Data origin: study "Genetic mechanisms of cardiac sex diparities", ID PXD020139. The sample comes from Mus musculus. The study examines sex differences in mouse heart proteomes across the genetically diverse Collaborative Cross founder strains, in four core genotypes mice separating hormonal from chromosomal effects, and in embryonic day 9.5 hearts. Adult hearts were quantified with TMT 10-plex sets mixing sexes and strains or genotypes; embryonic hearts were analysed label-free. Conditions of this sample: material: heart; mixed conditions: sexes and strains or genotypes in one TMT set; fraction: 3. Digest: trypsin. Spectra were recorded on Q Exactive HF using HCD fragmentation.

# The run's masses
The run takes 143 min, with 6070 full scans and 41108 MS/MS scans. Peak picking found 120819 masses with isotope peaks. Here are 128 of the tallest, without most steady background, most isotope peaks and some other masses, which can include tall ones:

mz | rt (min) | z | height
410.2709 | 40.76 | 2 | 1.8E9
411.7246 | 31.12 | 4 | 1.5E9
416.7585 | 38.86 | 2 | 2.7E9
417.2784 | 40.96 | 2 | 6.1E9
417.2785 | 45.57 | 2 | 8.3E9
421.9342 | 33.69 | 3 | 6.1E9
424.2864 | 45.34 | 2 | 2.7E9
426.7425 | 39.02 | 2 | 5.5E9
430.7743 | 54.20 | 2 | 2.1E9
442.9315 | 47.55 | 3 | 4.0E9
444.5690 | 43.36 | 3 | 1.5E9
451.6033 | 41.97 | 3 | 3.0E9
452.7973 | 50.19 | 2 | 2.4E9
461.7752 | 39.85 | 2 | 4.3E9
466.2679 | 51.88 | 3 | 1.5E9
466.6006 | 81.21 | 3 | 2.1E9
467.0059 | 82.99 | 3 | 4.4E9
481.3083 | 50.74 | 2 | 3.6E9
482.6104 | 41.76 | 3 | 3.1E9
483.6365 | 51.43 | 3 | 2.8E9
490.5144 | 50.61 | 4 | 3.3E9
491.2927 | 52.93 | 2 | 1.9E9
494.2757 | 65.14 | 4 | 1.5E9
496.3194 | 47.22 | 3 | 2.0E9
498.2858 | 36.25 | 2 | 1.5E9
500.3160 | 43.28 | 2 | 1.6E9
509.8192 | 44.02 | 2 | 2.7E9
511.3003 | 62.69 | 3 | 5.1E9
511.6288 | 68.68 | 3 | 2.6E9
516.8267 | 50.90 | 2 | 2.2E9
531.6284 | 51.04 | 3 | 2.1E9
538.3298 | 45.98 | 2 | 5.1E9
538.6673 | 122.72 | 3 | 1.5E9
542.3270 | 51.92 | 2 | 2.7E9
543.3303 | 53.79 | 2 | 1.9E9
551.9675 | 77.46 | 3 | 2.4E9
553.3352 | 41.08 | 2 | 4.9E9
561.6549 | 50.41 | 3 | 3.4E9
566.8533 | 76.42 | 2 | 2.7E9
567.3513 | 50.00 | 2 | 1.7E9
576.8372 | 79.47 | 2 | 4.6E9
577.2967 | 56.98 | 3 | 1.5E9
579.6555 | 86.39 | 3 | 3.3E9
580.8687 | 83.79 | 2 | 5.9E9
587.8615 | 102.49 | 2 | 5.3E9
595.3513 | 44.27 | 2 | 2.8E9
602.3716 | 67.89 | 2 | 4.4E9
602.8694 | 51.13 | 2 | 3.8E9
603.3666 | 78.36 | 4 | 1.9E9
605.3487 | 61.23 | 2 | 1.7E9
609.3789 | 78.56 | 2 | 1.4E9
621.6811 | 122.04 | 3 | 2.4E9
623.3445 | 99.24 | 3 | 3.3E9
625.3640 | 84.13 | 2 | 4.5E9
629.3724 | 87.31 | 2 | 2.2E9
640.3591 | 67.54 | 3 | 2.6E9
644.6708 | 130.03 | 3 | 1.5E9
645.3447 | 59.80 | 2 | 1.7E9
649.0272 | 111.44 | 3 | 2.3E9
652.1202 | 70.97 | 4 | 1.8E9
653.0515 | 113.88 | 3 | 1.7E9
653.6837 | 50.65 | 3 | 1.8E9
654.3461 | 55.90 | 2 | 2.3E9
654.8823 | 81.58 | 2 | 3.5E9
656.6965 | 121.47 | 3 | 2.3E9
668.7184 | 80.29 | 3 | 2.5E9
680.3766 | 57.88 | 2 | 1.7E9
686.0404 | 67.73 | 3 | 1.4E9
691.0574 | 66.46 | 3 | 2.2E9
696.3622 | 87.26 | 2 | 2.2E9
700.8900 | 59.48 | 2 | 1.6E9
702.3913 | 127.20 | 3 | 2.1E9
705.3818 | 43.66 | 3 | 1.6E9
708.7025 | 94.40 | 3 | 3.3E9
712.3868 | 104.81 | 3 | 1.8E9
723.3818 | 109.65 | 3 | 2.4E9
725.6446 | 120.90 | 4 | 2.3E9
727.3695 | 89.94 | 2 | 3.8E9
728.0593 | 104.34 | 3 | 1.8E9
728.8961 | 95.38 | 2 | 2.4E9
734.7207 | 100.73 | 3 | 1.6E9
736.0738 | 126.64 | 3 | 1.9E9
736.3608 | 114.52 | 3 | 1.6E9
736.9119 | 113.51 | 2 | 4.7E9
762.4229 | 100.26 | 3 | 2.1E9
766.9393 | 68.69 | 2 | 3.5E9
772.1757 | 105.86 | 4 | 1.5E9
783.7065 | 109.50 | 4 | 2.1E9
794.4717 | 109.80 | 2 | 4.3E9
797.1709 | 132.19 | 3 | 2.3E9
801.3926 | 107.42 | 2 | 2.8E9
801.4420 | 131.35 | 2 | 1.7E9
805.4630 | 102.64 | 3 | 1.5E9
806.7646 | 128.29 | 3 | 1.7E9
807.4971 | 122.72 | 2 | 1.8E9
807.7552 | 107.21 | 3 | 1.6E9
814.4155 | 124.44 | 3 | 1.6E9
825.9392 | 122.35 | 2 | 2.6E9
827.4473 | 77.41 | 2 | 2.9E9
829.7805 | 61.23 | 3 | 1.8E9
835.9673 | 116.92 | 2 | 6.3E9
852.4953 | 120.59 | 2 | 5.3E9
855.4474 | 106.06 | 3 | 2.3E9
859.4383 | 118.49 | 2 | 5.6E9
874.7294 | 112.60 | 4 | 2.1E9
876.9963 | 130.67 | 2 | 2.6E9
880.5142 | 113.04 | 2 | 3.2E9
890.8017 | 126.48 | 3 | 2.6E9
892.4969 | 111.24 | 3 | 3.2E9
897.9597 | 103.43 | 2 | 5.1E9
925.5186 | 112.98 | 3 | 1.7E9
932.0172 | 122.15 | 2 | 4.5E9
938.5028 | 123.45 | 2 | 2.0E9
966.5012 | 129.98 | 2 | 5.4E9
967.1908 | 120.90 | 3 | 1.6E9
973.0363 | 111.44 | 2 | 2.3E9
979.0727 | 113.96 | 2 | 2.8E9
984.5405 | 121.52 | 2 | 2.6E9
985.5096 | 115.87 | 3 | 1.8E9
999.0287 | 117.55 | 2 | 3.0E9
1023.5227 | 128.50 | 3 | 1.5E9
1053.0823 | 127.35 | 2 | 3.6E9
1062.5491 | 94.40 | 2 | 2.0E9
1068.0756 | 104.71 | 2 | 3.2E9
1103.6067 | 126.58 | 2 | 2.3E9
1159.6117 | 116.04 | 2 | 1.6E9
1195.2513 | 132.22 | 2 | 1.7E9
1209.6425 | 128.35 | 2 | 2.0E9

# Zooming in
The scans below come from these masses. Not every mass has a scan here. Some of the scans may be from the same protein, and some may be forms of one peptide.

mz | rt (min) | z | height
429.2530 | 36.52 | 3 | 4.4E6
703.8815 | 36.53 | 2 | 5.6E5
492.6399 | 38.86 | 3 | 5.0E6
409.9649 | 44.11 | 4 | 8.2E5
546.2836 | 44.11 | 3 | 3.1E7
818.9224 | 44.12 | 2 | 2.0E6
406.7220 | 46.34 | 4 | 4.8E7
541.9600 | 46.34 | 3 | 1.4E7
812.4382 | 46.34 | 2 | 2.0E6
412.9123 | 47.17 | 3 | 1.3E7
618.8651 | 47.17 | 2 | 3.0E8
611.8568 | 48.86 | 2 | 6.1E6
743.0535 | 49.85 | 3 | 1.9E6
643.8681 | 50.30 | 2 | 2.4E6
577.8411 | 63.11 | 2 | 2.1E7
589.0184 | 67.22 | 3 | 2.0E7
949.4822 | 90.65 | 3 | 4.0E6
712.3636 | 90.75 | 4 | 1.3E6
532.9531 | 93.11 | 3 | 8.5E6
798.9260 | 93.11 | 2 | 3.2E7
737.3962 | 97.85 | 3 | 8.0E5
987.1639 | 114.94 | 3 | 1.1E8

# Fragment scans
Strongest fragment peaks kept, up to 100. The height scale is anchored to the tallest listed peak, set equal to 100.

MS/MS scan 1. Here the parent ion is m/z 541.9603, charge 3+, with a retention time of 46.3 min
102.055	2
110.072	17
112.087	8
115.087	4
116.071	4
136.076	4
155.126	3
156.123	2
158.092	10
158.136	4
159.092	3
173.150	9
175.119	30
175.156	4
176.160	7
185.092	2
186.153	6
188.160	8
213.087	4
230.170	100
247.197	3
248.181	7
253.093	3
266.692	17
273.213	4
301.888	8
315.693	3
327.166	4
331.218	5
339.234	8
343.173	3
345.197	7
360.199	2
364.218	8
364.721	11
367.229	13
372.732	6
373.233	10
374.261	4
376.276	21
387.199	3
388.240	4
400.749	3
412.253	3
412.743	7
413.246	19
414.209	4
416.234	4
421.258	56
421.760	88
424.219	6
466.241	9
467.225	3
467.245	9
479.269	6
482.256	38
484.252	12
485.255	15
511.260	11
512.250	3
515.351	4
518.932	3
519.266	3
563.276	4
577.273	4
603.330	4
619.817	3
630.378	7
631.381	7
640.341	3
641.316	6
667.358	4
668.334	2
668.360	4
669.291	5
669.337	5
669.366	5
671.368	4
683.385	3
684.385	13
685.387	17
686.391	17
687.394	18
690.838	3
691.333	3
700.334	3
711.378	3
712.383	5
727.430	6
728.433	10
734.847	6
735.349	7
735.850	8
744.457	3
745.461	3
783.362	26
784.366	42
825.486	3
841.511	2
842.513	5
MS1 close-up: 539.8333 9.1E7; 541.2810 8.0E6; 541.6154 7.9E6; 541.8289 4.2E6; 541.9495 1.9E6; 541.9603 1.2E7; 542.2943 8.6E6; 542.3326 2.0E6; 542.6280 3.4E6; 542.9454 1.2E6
Interpretation: [+229.1629]-HDWDPPDRK[+229.1629], probability 99%
Marked peaks: 376.276 y1, 266.692 y2^2+, 744.457 y4, 372.732 y4^2+, 841.511 y5, 421.258 y5^2+, 367.229 b1, 482.256 b2, 668.334 b3, 783.362 b4, 515.351 y2-NH3, 630.378 y3-NH3, 315.693 y3-NH3^2+, 727.430 y4-NH3, 364.218 y4-NH3^2+, 412.253 y5-H2O^2+, 412.743 y5-NH3^2+, 339.234 a1, 640.341 a3, 466.241 int. PPDR, 110.072 imm H, 112.087 imm R-NH3, 159.092 imm W, 230.170 intact tag

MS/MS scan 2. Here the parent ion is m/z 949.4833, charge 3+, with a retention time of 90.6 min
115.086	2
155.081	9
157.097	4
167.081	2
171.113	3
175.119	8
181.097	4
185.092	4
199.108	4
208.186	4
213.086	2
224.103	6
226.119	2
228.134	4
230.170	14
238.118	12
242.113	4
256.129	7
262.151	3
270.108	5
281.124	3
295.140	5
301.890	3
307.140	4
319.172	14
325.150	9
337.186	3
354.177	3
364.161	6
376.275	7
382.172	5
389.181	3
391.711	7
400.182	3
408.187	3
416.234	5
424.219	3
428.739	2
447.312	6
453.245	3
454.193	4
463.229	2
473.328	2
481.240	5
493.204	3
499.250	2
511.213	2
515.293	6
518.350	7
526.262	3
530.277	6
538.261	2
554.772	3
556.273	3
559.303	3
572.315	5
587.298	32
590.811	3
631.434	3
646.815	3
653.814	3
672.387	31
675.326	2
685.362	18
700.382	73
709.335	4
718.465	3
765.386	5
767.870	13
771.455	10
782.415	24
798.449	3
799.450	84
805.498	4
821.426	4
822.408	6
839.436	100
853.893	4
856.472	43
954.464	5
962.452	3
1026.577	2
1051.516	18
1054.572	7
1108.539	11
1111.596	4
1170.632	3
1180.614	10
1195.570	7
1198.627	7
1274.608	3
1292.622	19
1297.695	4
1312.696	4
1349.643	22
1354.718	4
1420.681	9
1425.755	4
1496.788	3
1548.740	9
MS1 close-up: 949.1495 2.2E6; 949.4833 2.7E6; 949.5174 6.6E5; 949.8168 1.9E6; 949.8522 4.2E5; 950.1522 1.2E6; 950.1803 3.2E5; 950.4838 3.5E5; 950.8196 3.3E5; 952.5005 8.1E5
Interpretation: [+229.1629]-SYNDRNPETLN[+0.9840]GDATYSSLAAK[+229.1629], probability 80%
Marked peaks: 376.275 y1, 447.312 y2, 518.350 y3, 631.434 y4, 718.465 y5, 805.498 y6, 1312.696 y11, 821.426 y14^2+, 709.335 b4, 653.814 b9^2+, 767.870 b11^2+, 853.893 b13^2+, 424.219 b5-H2O^2+, 962.452 b6-NH3, 481.240 b6-H2O^2+, 230.170 intact tag

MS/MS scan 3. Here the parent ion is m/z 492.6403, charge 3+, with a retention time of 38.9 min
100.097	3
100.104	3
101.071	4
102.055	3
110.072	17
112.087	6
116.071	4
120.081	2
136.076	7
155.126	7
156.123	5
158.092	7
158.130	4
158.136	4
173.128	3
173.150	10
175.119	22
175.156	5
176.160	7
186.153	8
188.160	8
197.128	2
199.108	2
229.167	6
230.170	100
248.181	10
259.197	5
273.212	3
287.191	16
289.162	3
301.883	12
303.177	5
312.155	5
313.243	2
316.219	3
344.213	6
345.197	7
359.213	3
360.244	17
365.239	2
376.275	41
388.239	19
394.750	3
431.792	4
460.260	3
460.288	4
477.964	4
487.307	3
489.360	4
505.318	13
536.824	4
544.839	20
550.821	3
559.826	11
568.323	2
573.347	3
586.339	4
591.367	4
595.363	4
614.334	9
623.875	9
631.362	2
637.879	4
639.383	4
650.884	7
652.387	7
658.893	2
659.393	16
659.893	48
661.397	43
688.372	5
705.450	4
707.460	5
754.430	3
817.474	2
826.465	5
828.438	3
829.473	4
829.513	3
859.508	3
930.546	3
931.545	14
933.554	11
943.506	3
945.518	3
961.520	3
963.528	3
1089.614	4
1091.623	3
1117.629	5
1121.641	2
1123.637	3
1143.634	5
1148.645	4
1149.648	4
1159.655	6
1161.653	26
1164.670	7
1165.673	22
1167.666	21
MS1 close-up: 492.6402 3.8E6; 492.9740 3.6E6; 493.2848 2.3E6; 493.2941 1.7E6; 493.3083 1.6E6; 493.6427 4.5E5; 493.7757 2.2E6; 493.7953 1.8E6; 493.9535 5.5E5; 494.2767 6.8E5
Interpretation: [+229.1629]-GTPEK[+229.1629]EK[+229.1629], probability 95%
Marked peaks: 376.275 y1, 505.318 y2, 431.792 y3^2+, 544.839 y5^2+, 595.363 y6^2+, 287.191 b1, 388.239 b2, 614.334 b4, 550.821 b6^2+, 487.307 y2-H2O, 259.197 a1, 360.244 a2, 586.339 a4, 102.055 imm E, 230.170 intact tag

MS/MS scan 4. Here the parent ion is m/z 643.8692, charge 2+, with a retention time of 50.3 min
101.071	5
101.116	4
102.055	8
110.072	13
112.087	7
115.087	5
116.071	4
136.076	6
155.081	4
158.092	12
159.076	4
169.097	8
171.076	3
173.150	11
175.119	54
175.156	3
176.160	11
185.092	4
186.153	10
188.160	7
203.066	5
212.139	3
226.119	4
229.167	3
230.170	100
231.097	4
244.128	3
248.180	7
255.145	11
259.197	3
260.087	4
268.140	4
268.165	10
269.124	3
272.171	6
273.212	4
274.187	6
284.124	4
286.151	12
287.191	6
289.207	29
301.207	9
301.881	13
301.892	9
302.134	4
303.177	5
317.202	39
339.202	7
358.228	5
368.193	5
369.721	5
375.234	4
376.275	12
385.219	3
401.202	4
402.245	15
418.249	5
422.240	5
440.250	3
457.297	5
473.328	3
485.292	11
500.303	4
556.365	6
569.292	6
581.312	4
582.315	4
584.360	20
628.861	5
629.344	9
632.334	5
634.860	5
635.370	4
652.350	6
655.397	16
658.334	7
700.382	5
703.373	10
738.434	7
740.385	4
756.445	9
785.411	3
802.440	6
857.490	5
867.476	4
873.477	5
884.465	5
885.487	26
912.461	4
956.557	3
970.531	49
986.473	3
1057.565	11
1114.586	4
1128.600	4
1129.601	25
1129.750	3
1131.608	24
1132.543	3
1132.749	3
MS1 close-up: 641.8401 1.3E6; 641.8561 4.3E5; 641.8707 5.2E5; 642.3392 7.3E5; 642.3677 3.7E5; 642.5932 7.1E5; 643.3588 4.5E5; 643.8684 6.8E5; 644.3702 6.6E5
Interpretation: [+229.1629]-SPAVATEVQR, probability 99%
Marked peaks: 175.119 y1, 303.177 y2, 402.245 y3, 632.334 y5, 703.373 y6, 802.440 y7, 873.477 y8, 970.531 y9, 317.202 b1, 485.292 b3, 584.360 b4, 655.397 b5, 756.445 b6, 885.487 b7, 158.092 y1-NH3, 286.151 y2-NH3, 385.219 y3-NH3, 785.411 y7-NH3, 738.434 b6-H2O, 867.476 b7-H2O, 289.207 a1, 457.297 a3, 556.365 a4, 857.490 a7, 634.860 prec-H2O^2+, 268.165 int. PAV, 284.124 int. ATE-H2O, 302.134 int. ATE, 339.202 int. PAVA, 401.202 int. VATE, 440.250 int. PAVAT, 569.292 int. PAVATE, 101.071 imm Q, 102.055 imm E, 112.087 imm R-NH3, 230.170 intact tag

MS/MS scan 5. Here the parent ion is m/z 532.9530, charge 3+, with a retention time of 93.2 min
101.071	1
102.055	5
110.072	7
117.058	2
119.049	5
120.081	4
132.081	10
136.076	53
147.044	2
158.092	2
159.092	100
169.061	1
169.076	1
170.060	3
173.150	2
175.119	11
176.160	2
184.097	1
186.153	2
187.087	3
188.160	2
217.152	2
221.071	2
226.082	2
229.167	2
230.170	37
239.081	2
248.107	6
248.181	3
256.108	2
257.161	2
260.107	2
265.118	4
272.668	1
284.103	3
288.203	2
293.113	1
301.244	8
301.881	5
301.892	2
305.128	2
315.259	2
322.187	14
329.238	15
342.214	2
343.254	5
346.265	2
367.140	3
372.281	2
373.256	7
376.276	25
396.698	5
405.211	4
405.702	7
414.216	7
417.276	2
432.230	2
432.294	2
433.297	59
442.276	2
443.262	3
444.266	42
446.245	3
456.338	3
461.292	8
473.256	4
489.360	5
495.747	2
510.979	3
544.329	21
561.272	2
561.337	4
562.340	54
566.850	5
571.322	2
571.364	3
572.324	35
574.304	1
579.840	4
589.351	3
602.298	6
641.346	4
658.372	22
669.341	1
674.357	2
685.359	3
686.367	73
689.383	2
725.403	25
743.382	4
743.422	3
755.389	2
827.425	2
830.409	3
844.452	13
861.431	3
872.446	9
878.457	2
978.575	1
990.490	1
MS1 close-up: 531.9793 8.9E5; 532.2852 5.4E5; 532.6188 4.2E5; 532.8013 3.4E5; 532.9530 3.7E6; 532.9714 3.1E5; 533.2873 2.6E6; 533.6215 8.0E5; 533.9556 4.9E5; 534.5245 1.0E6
Interpretation: [+229.1629]-VDQNWYEGK[+229.1629], probability 99%
Marked peaks: 376.276 y1, 433.297 y2, 217.152 y2^2+, 562.340 y3, 725.403 y4, 329.238 b1, 444.266 b2, 572.324 b3, 686.367 b4, 872.446 b5, 272.668 y3-H2O^2+, 669.341 b4-NH3, 301.244 a1, 544.329 a3, 658.372 a4, 844.452 a5, 265.118 int. YE-CO, 293.113 int. YE, 101.071 imm Q, 102.055 imm E, 136.076 imm Y, 159.092 imm W, 230.170 intact tag

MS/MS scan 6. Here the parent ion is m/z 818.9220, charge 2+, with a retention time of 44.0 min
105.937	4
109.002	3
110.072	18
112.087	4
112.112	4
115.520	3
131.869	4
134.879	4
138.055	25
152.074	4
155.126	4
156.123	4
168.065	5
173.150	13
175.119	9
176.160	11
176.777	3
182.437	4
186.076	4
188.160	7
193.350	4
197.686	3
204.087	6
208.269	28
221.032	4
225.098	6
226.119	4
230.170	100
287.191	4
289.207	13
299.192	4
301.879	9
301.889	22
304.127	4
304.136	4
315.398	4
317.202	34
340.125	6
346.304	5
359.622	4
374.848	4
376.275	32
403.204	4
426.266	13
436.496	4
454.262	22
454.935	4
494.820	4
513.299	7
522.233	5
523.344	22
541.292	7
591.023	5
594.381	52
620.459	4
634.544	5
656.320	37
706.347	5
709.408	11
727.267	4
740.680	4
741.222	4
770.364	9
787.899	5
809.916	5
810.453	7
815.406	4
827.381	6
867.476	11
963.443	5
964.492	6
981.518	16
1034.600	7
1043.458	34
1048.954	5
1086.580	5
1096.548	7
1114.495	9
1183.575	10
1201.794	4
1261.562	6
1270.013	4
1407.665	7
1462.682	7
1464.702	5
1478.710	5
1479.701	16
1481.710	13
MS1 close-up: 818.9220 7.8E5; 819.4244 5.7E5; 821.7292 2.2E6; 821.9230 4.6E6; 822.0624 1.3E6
Interpretation: [+229.1629]-SHSDNGTDAFK[+229.1629], probability 99%
Marked peaks: 376.275 y1, 523.344 y2, 594.381 y3, 709.408 y4, 810.453 y5, 867.476 y6, 981.518 y7, 1096.548 y8, 1183.575 y9, 317.202 b1, 454.262 b2, 541.292 b3, 656.320 b4, 770.364 b5, 827.381 b6, 1043.458 b8, 522.233 b8^2+, 1114.495 b9, 1261.562 b10, 964.492 y7-NH3, 289.207 a1, 426.266 a2, 513.299 a3, 809.916 prec-H2O^2+, 225.098 int. HS, 340.125 int. HSD, 110.072 imm H, 230.170 intact tag

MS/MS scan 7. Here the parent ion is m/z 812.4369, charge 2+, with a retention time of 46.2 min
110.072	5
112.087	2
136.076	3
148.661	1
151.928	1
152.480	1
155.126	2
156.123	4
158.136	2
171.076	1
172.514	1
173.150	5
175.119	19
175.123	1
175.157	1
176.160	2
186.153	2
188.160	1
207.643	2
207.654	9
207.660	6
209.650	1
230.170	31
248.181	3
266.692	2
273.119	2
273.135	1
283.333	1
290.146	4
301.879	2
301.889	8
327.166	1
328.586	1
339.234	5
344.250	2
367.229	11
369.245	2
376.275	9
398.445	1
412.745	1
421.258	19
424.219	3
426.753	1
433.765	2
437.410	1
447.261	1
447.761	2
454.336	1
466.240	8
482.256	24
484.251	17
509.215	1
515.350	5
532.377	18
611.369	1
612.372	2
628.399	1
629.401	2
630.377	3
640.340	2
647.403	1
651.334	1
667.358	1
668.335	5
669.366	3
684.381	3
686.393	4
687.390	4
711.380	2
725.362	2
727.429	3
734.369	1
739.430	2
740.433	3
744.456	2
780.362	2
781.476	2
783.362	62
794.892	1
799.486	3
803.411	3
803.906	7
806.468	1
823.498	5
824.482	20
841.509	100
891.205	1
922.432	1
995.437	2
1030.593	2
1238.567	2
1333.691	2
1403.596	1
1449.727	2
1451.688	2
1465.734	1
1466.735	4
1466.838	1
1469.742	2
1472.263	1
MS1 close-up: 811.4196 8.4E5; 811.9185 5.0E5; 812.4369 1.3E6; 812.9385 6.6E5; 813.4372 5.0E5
The same neutral mass as scan 1, at another charge and at about the same time. Shared peaks include that scan's b1, b2, b3, b4, y1, y4, y5 and y5^2+.
Interpretation: [+229.1629]-HDWDPPDRK[+229.1629], probability 99%
Marked peaks: 376.275 y1, 532.377 y2, 647.403 y3, 744.456 y4, 841.509 y5, 421.258 y5^2+, 367.229 b1, 482.256 b2, 668.335 b3, 783.362 b4, 515.350 y2-NH3, 630.377 y3-NH3, 727.429 y4-NH3, 823.498 y5-H2O, 824.482 y5-NH3, 412.745 y5-NH3^2+, 339.234 a1, 640.340 a3, 466.240 int. PPDR, 110.072 imm H, 112.087 imm R-NH3, 230.170 intact tag

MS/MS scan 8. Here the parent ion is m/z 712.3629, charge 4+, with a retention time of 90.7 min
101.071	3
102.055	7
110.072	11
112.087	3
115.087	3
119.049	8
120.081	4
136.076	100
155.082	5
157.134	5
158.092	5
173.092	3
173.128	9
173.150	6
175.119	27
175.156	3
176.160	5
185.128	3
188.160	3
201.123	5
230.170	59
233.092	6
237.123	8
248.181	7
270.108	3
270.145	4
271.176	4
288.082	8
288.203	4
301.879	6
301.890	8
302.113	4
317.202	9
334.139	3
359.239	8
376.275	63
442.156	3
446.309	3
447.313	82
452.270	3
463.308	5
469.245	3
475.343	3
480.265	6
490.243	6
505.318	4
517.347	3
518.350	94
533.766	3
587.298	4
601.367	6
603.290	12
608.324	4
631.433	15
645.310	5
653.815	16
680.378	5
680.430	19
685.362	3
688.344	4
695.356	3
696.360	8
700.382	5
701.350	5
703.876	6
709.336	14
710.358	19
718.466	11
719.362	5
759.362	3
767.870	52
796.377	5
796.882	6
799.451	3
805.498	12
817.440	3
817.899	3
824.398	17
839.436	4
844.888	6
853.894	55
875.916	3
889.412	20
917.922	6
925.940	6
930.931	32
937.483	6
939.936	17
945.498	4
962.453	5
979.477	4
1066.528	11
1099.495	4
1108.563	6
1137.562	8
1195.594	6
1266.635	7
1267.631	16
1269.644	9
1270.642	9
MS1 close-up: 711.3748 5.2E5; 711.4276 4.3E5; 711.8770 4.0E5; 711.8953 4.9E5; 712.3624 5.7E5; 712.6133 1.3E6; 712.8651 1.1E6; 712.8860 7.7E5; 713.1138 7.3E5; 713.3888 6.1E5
Interpretation: [+229.1629]-SYNDRNPETLN[+0.9840]GDATYSSLAAK[+229.1629], probability 99%
Marked peaks: 376.275 y1, 447.313 y2, 518.350 y3, 631.433 y4, 718.466 y5, 805.498 y6, 317.202 b1, 480.265 b2, 709.336 b4, 979.477 b6, 490.243 b6^2+, 603.290 b8^2+, 653.815 b9^2+, 710.358 b10^2+, 767.870 b11^2+, 796.377 b12^2+, 853.894 b13^2+, 889.412 b14^2+, 939.936 b15^2+, 962.453 b6-NH3, 701.350 b10-H2O^2+, 759.362 b11-NH3^2+, 844.888 b13-H2O^2+, 930.931 b15-H2O^2+, 1099.495 b18-H2O^2+, 452.270 a2, 155.082 int. AT-H2O, 157.134 int. LA-CO, 173.092 int. AT, 173.128 int. SL-CO, 185.128 int. LA, 201.123 int. SL, 288.082 int. N[+0.9840]GD, 102.055 imm E, 112.087 imm R-NH3, 136.076 imm Y, 230.170 intact tag, 796.882 b12^2+ 13C

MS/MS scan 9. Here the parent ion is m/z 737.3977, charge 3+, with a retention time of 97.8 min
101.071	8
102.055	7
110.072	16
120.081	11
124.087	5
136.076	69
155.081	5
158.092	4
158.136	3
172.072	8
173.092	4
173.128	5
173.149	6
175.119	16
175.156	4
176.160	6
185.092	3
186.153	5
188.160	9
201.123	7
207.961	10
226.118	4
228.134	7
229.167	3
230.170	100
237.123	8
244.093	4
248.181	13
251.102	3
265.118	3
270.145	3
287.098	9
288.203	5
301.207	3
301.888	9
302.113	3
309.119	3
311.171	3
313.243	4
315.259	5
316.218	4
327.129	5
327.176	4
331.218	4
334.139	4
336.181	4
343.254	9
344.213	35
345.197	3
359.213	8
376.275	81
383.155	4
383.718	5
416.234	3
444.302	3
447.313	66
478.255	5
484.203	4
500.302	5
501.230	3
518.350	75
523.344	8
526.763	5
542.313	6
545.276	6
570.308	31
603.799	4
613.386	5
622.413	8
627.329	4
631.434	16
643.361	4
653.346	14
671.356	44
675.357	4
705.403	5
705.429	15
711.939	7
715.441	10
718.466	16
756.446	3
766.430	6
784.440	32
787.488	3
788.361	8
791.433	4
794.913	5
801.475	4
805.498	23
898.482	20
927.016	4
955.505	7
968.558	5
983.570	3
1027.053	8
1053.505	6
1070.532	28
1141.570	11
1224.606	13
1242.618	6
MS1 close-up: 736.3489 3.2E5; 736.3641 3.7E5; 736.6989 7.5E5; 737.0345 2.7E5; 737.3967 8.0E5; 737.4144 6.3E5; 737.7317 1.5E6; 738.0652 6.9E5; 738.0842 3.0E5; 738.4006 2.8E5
Relative to scan 8, the neutral mass is about 636.25 Da lighter. The peaks in common include scan 8's y1, y2, y3, y4, y5 and y6.
Interpretation: [+229.1629]-NPETLNGDATYSSLAAK[+229.1629], probability 99%
Marked peaks: 376.275 y1, 447.313 y2, 518.350 y3, 631.434 y4, 316.218 y4^2+, 718.466 y5, 805.498 y6, 968.558 y7, 344.213 b1, 570.308 b3, 671.356 b4, 784.440 b5, 898.482 b6, 955.505 b7, 1070.532 b8, 1141.570 b9, 1242.618 b10, 787.488 y6-H2O, 653.346 b4-H2O, 766.430 b5-H2O, 1053.505 b8-NH3, 1224.606 b10-H2O, 542.313 a3, 643.361 a4, 756.446 a5, 155.081 int. AT-H2O, 172.072 int. NG, 173.092 int. AT, 173.128 int. SL-CO, 201.123 int. SL, 228.134 int. LN, 237.123 int. TY-CO, 244.093 int. GDA, 251.102 int. YS, 265.118 int. TY, 287.098 int. NGD, 102.055 imm E, 136.076 imm Y, 230.170 intact tag

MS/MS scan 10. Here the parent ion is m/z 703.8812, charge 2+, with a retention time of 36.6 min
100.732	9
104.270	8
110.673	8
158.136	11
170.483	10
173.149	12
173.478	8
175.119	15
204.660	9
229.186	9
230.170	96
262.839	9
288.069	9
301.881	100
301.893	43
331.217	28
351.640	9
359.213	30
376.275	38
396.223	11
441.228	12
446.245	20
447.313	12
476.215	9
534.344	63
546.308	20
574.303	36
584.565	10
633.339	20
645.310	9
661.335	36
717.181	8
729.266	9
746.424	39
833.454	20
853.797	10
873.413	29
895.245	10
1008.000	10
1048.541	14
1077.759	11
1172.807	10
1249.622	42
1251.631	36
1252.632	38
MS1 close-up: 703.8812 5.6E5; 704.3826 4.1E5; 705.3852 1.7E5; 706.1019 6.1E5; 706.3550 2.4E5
Interpretation: [+229.1629]-ESQSPDSAK[+229.1629], probability 99%
Marked peaks: 376.275 y1, 447.313 y2, 534.344 y3, 746.424 y5, 833.454 y6, 1048.541 y8, 359.213 b1, 446.245 b2, 574.303 b3, 661.335 b4, 873.413 b6, 331.217 a1, 546.308 a3, 633.339 a4, 230.170 intact tag

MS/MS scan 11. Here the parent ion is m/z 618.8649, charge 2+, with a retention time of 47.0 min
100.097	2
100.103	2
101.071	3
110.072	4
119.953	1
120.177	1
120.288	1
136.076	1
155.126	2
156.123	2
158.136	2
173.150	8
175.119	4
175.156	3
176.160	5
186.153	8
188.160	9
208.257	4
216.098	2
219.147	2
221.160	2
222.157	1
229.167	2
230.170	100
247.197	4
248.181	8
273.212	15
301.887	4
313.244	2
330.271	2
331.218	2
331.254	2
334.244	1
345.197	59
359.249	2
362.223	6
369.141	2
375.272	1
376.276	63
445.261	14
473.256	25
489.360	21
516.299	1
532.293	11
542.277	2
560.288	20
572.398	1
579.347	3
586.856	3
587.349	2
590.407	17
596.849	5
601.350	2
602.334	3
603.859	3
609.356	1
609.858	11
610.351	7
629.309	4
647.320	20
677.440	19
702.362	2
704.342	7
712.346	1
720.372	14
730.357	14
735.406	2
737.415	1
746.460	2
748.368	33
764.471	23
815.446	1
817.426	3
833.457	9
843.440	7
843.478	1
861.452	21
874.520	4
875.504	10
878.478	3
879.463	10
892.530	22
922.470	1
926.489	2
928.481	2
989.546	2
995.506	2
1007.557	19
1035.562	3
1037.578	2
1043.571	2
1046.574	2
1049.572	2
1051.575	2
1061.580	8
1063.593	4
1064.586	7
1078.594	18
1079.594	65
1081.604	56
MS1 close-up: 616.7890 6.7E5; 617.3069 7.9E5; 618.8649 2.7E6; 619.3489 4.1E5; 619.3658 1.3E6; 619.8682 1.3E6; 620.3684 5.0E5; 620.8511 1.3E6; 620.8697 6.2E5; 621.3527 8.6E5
Interpretation: [+229.1629]-DQSSTLK[+229.1629], probability 99%
Marked peaks: 376.276 y1, 489.360 y2, 590.407 y3, 677.440 y4, 764.471 y5, 892.530 y6, 345.197 b1, 473.256 b2, 560.288 b3, 647.320 b4, 748.368 b5, 861.452 b6, 359.249 y1-NH3, 572.398 y3-H2O, 746.460 y5-H2O, 874.520 y6-H2O, 875.504 y6-NH3, 542.277 b3-H2O, 629.309 b4-H2O, 730.357 b5-H2O, 843.440 b6-H2O, 445.261 a2, 532.293 a3, 720.372 a5, 833.457 a6, 609.858 prec-H2O^2+, 610.351 prec-NH3^2+, 216.098 int. QS, 101.071 imm Q, 230.170 intact tag

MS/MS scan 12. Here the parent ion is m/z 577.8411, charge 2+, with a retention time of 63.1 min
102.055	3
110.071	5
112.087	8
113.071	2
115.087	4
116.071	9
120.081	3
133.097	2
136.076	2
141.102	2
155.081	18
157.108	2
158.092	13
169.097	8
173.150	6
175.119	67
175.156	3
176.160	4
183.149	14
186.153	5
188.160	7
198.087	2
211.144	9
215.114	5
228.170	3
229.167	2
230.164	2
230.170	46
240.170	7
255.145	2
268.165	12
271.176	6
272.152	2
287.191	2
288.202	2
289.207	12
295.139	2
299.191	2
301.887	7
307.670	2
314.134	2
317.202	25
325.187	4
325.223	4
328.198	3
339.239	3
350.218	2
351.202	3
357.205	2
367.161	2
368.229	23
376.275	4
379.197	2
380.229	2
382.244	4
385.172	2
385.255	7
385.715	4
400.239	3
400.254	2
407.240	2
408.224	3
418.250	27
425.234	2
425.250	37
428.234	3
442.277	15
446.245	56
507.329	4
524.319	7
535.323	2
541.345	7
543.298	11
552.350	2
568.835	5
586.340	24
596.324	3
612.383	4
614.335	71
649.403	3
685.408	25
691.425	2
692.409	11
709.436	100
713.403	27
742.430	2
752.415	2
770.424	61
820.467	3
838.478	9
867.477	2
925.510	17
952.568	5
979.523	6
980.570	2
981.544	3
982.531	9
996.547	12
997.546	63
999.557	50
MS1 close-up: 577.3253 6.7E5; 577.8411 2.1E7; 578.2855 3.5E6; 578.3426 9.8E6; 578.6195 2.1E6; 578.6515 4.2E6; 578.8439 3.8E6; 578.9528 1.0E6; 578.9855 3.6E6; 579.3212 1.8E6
Interpretation: [+229.1629]-SEPAVGPLR, probability 99%
Marked peaks: 175.119 y1, 288.202 y2, 385.255 y3, 442.277 y4, 541.345 y5, 271.176 y5^2+, 612.383 y6, 709.436 y7, 838.478 y8, 317.202 b1, 446.245 b2, 543.298 b3, 614.335 b4, 713.403 b5, 770.424 b6, 867.477 b7, 980.570 b8, 157.108 y1-H2O, 158.092 y1-NH3, 368.229 y3-NH3, 425.250 y4-NH3, 524.319 y5-NH3, 692.409 y7-NH3, 820.467 y8-H2O, 428.234 b2-H2O, 596.324 b4-H2O, 752.415 b6-H2O, 289.207 a1, 418.250 a2, 586.340 a4, 685.408 a5, 742.430 a6, 952.568 a8, 568.835 prec-H2O^2+, 141.102 int. PA-CO, 155.081 int. GP, 169.097 int. PA, 183.149 int. PL-CO, 211.144 int. PL, 268.165 int. PAV, 325.187 int. PAVG, 535.323 int. PAVGPL, 102.055 imm E, 112.087 imm R-NH3, 230.170 intact tag

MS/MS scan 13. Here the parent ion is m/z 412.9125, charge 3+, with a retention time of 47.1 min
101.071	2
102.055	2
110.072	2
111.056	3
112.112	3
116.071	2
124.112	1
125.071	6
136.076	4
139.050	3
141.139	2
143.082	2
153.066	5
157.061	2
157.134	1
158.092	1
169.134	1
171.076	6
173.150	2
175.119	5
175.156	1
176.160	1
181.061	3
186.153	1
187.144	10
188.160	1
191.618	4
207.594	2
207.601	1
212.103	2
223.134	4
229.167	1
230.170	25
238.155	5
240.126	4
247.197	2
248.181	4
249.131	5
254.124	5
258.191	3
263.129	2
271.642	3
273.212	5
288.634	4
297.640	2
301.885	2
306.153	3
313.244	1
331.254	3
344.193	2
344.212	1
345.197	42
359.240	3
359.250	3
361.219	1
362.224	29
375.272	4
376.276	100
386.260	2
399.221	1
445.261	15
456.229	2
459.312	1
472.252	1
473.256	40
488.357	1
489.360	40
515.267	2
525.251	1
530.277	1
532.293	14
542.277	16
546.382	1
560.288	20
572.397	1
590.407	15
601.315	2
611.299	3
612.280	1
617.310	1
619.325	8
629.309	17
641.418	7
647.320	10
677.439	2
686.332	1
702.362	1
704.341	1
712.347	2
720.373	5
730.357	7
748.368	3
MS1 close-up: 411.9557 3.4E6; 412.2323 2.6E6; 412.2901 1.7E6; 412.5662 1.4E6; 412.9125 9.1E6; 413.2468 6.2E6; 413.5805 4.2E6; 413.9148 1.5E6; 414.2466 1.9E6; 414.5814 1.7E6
Same neutral mass as scan 11, in a different charge state and at about the same time. The peaks in common include scan 11's b2, b3, b4, b5, y1, y2, y3 and y4.
Interpretation: [+229.1629]-DQSSTLK[+229.1629], probability 99%
Marked peaks: 376.276 y1, 489.360 y2, 590.407 y3, 677.439 y4, 345.197 b1, 473.256 b2, 560.288 b3, 647.320 b4, 748.368 b5, 359.250 y1-NH3, 572.397 y3-H2O, 456.229 b2-NH3, 542.277 b3-H2O, 629.309 b4-H2O, 730.357 b5-H2O, 445.261 a2, 532.293 a3, 619.325 a4, 720.373 a5, 101.071 imm Q, 230.170 intact tag

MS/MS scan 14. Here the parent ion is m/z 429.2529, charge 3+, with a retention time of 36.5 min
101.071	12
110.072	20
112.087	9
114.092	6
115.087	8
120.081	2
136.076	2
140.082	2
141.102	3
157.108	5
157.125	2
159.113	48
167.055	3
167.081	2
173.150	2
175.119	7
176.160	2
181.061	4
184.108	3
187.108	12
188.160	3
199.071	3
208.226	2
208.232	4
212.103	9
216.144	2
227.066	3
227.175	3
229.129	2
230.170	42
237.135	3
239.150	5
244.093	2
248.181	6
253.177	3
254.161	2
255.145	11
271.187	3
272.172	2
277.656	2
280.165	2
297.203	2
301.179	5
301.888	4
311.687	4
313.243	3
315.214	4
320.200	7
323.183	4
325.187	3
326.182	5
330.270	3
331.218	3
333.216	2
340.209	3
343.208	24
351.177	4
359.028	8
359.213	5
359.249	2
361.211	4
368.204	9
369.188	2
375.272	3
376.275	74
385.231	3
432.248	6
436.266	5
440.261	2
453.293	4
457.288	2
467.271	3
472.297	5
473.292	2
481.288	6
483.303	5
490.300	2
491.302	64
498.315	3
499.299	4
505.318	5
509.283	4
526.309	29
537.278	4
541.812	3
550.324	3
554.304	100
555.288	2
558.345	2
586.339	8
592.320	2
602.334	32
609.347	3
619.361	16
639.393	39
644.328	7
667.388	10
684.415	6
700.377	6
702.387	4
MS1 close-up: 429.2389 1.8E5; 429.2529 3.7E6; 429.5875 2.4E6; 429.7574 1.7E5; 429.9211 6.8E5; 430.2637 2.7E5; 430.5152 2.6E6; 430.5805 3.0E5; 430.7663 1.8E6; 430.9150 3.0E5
Interpretation: SVRPNLQDK[+229.1629], probability 99%
Marked peaks: 376.275 y1, 491.302 y2, 619.361 y3, 550.324 y7^2+, 187.108 b2, 343.208 b3, 440.261 b4, 554.304 b5, 277.656 b5^2+, 667.388 b6, 359.249 y1-NH3, 473.292 y2-H2O, 602.334 y3-NH3, 301.179 y3-H2O^2+, 541.812 y7-NH3^2+, 326.182 b3-NH3, 537.278 b5-NH3, 159.113 a2, 315.214 a3, 526.309 a5, 639.393 a6, 184.108 int. PN-CO, 212.103 int. PN, 244.093 int. QD, 254.161 int. RP, 325.187 int. PNL, 368.204 int. RPN, 467.271 int. VRPN, 481.288 int. RPNL, 101.071 imm Q, 112.087 imm R-NH3, 230.170 intact tag

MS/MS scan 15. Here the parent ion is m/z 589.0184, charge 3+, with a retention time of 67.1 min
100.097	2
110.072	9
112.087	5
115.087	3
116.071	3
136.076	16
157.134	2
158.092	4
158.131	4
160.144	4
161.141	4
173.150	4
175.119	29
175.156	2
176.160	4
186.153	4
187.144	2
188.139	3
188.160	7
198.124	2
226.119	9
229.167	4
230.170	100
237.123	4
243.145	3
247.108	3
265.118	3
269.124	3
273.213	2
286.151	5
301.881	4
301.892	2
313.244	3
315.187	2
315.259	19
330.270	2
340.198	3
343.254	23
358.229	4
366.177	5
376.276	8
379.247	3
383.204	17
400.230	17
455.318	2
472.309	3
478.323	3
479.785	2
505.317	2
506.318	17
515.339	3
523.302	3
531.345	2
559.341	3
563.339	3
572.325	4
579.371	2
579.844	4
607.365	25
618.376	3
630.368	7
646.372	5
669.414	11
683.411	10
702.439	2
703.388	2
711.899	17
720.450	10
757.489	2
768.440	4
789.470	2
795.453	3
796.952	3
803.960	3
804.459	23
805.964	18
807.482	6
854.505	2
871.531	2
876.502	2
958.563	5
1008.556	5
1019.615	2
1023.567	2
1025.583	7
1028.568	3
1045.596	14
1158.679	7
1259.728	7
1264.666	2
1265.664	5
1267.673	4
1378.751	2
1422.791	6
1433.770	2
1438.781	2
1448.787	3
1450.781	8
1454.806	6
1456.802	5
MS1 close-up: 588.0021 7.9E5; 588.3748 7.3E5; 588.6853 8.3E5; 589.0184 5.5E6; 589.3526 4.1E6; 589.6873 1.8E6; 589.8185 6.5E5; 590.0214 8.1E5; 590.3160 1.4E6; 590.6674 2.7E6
Interpretation: [+229.1629]-IYTLSSNK[+229.1629]PQR, probability 99%
Marked peaks: 175.119 y1, 400.230 y3, 757.489 y4, 379.247 y4^2+, 871.531 y5, 958.563 y6, 479.785 y6^2+, 1045.596 y7, 523.302 y7^2+, 1158.679 y8, 579.844 y8^2+, 1259.728 y9, 630.368 y9^2+, 1422.791 y10, 711.899 y10^2+, 343.254 b1, 506.318 b2, 607.365 b3, 720.450 b4, 807.482 b5, 1008.556 b7, 683.411 b8^2+, 158.092 y1-NH3, 286.151 y2-NH3, 383.204 y3-NH3, 854.505 y5-NH3, 1028.568 y7-NH3, 703.388 y10-NH3^2+, 702.439 b4-H2O, 789.470 b5-H2O, 876.502 b6-H2O, 315.259 a1, 478.323 a2, 579.371 a3, 198.124 int. PQ-CO, 226.119 int. PQ, 237.123 int. YT-CO, 247.108 int. YT-H2O, 265.118 int. YT, 455.318 int. K[+229.1629]P, 472.309 int. NK[+229.1629], 559.341 int. SNK[+229.1629], 646.372 int. SSNK[+229.1629], 112.087 imm R-NH3, 136.076 imm Y, 230.170 intact tag

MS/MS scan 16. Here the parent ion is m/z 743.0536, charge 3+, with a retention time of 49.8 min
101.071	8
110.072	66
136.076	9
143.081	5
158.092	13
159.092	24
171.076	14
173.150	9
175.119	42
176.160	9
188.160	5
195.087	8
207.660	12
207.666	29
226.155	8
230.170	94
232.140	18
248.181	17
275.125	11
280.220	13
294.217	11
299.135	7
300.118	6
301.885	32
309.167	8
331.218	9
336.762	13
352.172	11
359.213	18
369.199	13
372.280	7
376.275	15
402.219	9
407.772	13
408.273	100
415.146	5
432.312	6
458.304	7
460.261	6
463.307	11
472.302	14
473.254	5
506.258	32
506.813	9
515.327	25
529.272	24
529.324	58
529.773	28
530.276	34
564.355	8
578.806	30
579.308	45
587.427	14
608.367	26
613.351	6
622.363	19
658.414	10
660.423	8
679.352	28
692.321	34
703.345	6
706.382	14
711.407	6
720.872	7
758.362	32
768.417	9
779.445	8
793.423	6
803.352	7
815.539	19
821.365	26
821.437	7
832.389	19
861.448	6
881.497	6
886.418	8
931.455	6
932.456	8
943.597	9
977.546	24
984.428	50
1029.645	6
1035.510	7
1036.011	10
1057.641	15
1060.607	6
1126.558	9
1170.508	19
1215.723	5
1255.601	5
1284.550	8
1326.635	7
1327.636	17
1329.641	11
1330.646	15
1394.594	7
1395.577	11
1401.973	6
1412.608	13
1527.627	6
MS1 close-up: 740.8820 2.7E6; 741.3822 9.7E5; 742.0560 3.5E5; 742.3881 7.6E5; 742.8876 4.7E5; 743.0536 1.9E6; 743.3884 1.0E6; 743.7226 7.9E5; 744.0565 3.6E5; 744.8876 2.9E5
Interpretation: [+229.1629]-K[+229.1629]IDQNWYEGEHHGR, probability 99%
Marked peaks: 175.119 y1, 232.140 y2, 369.199 y3, 506.258 y4, 692.321 y6, 821.365 y7, 984.428 y8, 1170.508 y9, 1284.550 y10, 1412.608 y11, 1527.627 y12, 587.427 b1, 294.217 b1^2+, 815.539 b3, 408.273 b3^2+, 943.597 b4, 472.302 b4^2+, 1057.641 b5, 529.324 b5^2+, 622.363 b6^2+, 768.417 b8^2+, 861.448 b10^2+, 158.092 y1-NH3, 352.172 y3-NH3, 803.352 y7-H2O, 1394.594 y11-H2O, 1395.577 y11-NH3, 1029.645 a5, 195.087 int. HG, 275.125 int. HH, 101.071 imm Q, 110.072 imm H, 136.076 imm Y, 159.092 imm W, 230.170 intact tag

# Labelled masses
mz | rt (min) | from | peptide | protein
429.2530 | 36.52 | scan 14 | SVRPNLQDK[+229.1629] | Sorbs2
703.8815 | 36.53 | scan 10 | [+229.1629]-ESQSPDSAK[+229.1629] | a variant or close relative of Sorbs2
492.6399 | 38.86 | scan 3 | [+229.1629]-GTPEK[+229.1629]EK[+229.1629] | Sorbs2
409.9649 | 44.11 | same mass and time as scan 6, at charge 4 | [+229.1629]-SHSDNGTDAFK[+229.1629] | Sorbs2
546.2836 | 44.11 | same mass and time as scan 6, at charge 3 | [+229.1629]-SHSDNGTDAFK[+229.1629] | Sorbs2
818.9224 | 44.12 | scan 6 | [+229.1629]-SHSDNGTDAFK[+229.1629] | Sorbs2
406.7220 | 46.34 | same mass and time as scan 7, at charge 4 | [+229.1629]-HDWDPPDRK[+229.1629] | Sorbs2
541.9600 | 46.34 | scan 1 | [+229.1629]-HDWDPPDRK[+229.1629] | Sorbs2
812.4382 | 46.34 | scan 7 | [+229.1629]-HDWDPPDRK[+229.1629] | Sorbs2
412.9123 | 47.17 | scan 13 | [+229.1629]-DQSSTLK[+229.1629] | Sorbs2
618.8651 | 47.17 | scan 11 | [+229.1629]-DQSSTLK[+229.1629] | Sorbs2
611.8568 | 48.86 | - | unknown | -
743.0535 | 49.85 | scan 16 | [+229.1629]-K[+229.1629]IDQNWYEGEHHGR | Sorbs2
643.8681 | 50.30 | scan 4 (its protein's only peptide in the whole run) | [+229.1629]-SPAVATEVQR | Eif4g3 (rests on one peptide)
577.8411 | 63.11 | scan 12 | [+229.1629]-SEPAVGPLR | Sorbs2
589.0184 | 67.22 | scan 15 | [+229.1629]-IYTLSSNK[+229.1629]PQR | Sorbs2
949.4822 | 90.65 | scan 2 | [+229.1629]-SYNDRNPETLN[+0.9840]GDATYSSLAAK[+229.1629] (uncertain) | Sorbs2, if the peptide is right
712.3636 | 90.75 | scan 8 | [+229.1629]-SYNDRNPETLN[+0.9840]GDATYSSLAAK[+229.1629] | Sorbs2
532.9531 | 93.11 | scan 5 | [+229.1629]-VDQNWYEGK[+229.1629] | Sorbs2
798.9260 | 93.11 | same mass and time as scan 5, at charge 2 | [+229.1629]-VDQNWYEGK[+229.1629] | Sorbs2
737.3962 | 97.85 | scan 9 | [+229.1629]-NPETLNGDATYSSLAAK[+229.1629] | Sorbs2
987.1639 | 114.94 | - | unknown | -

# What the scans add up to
- Scans 1, 3, 5, 6, 7, 8, 9, 10, 11, 12, 13, 14, 15 and 16: 12 peptides of Sorbin and SH3 domain-containing protein 2 (Sorbs2, Q3UTJ2) or of its close relatives. Scan 2 may belong here too.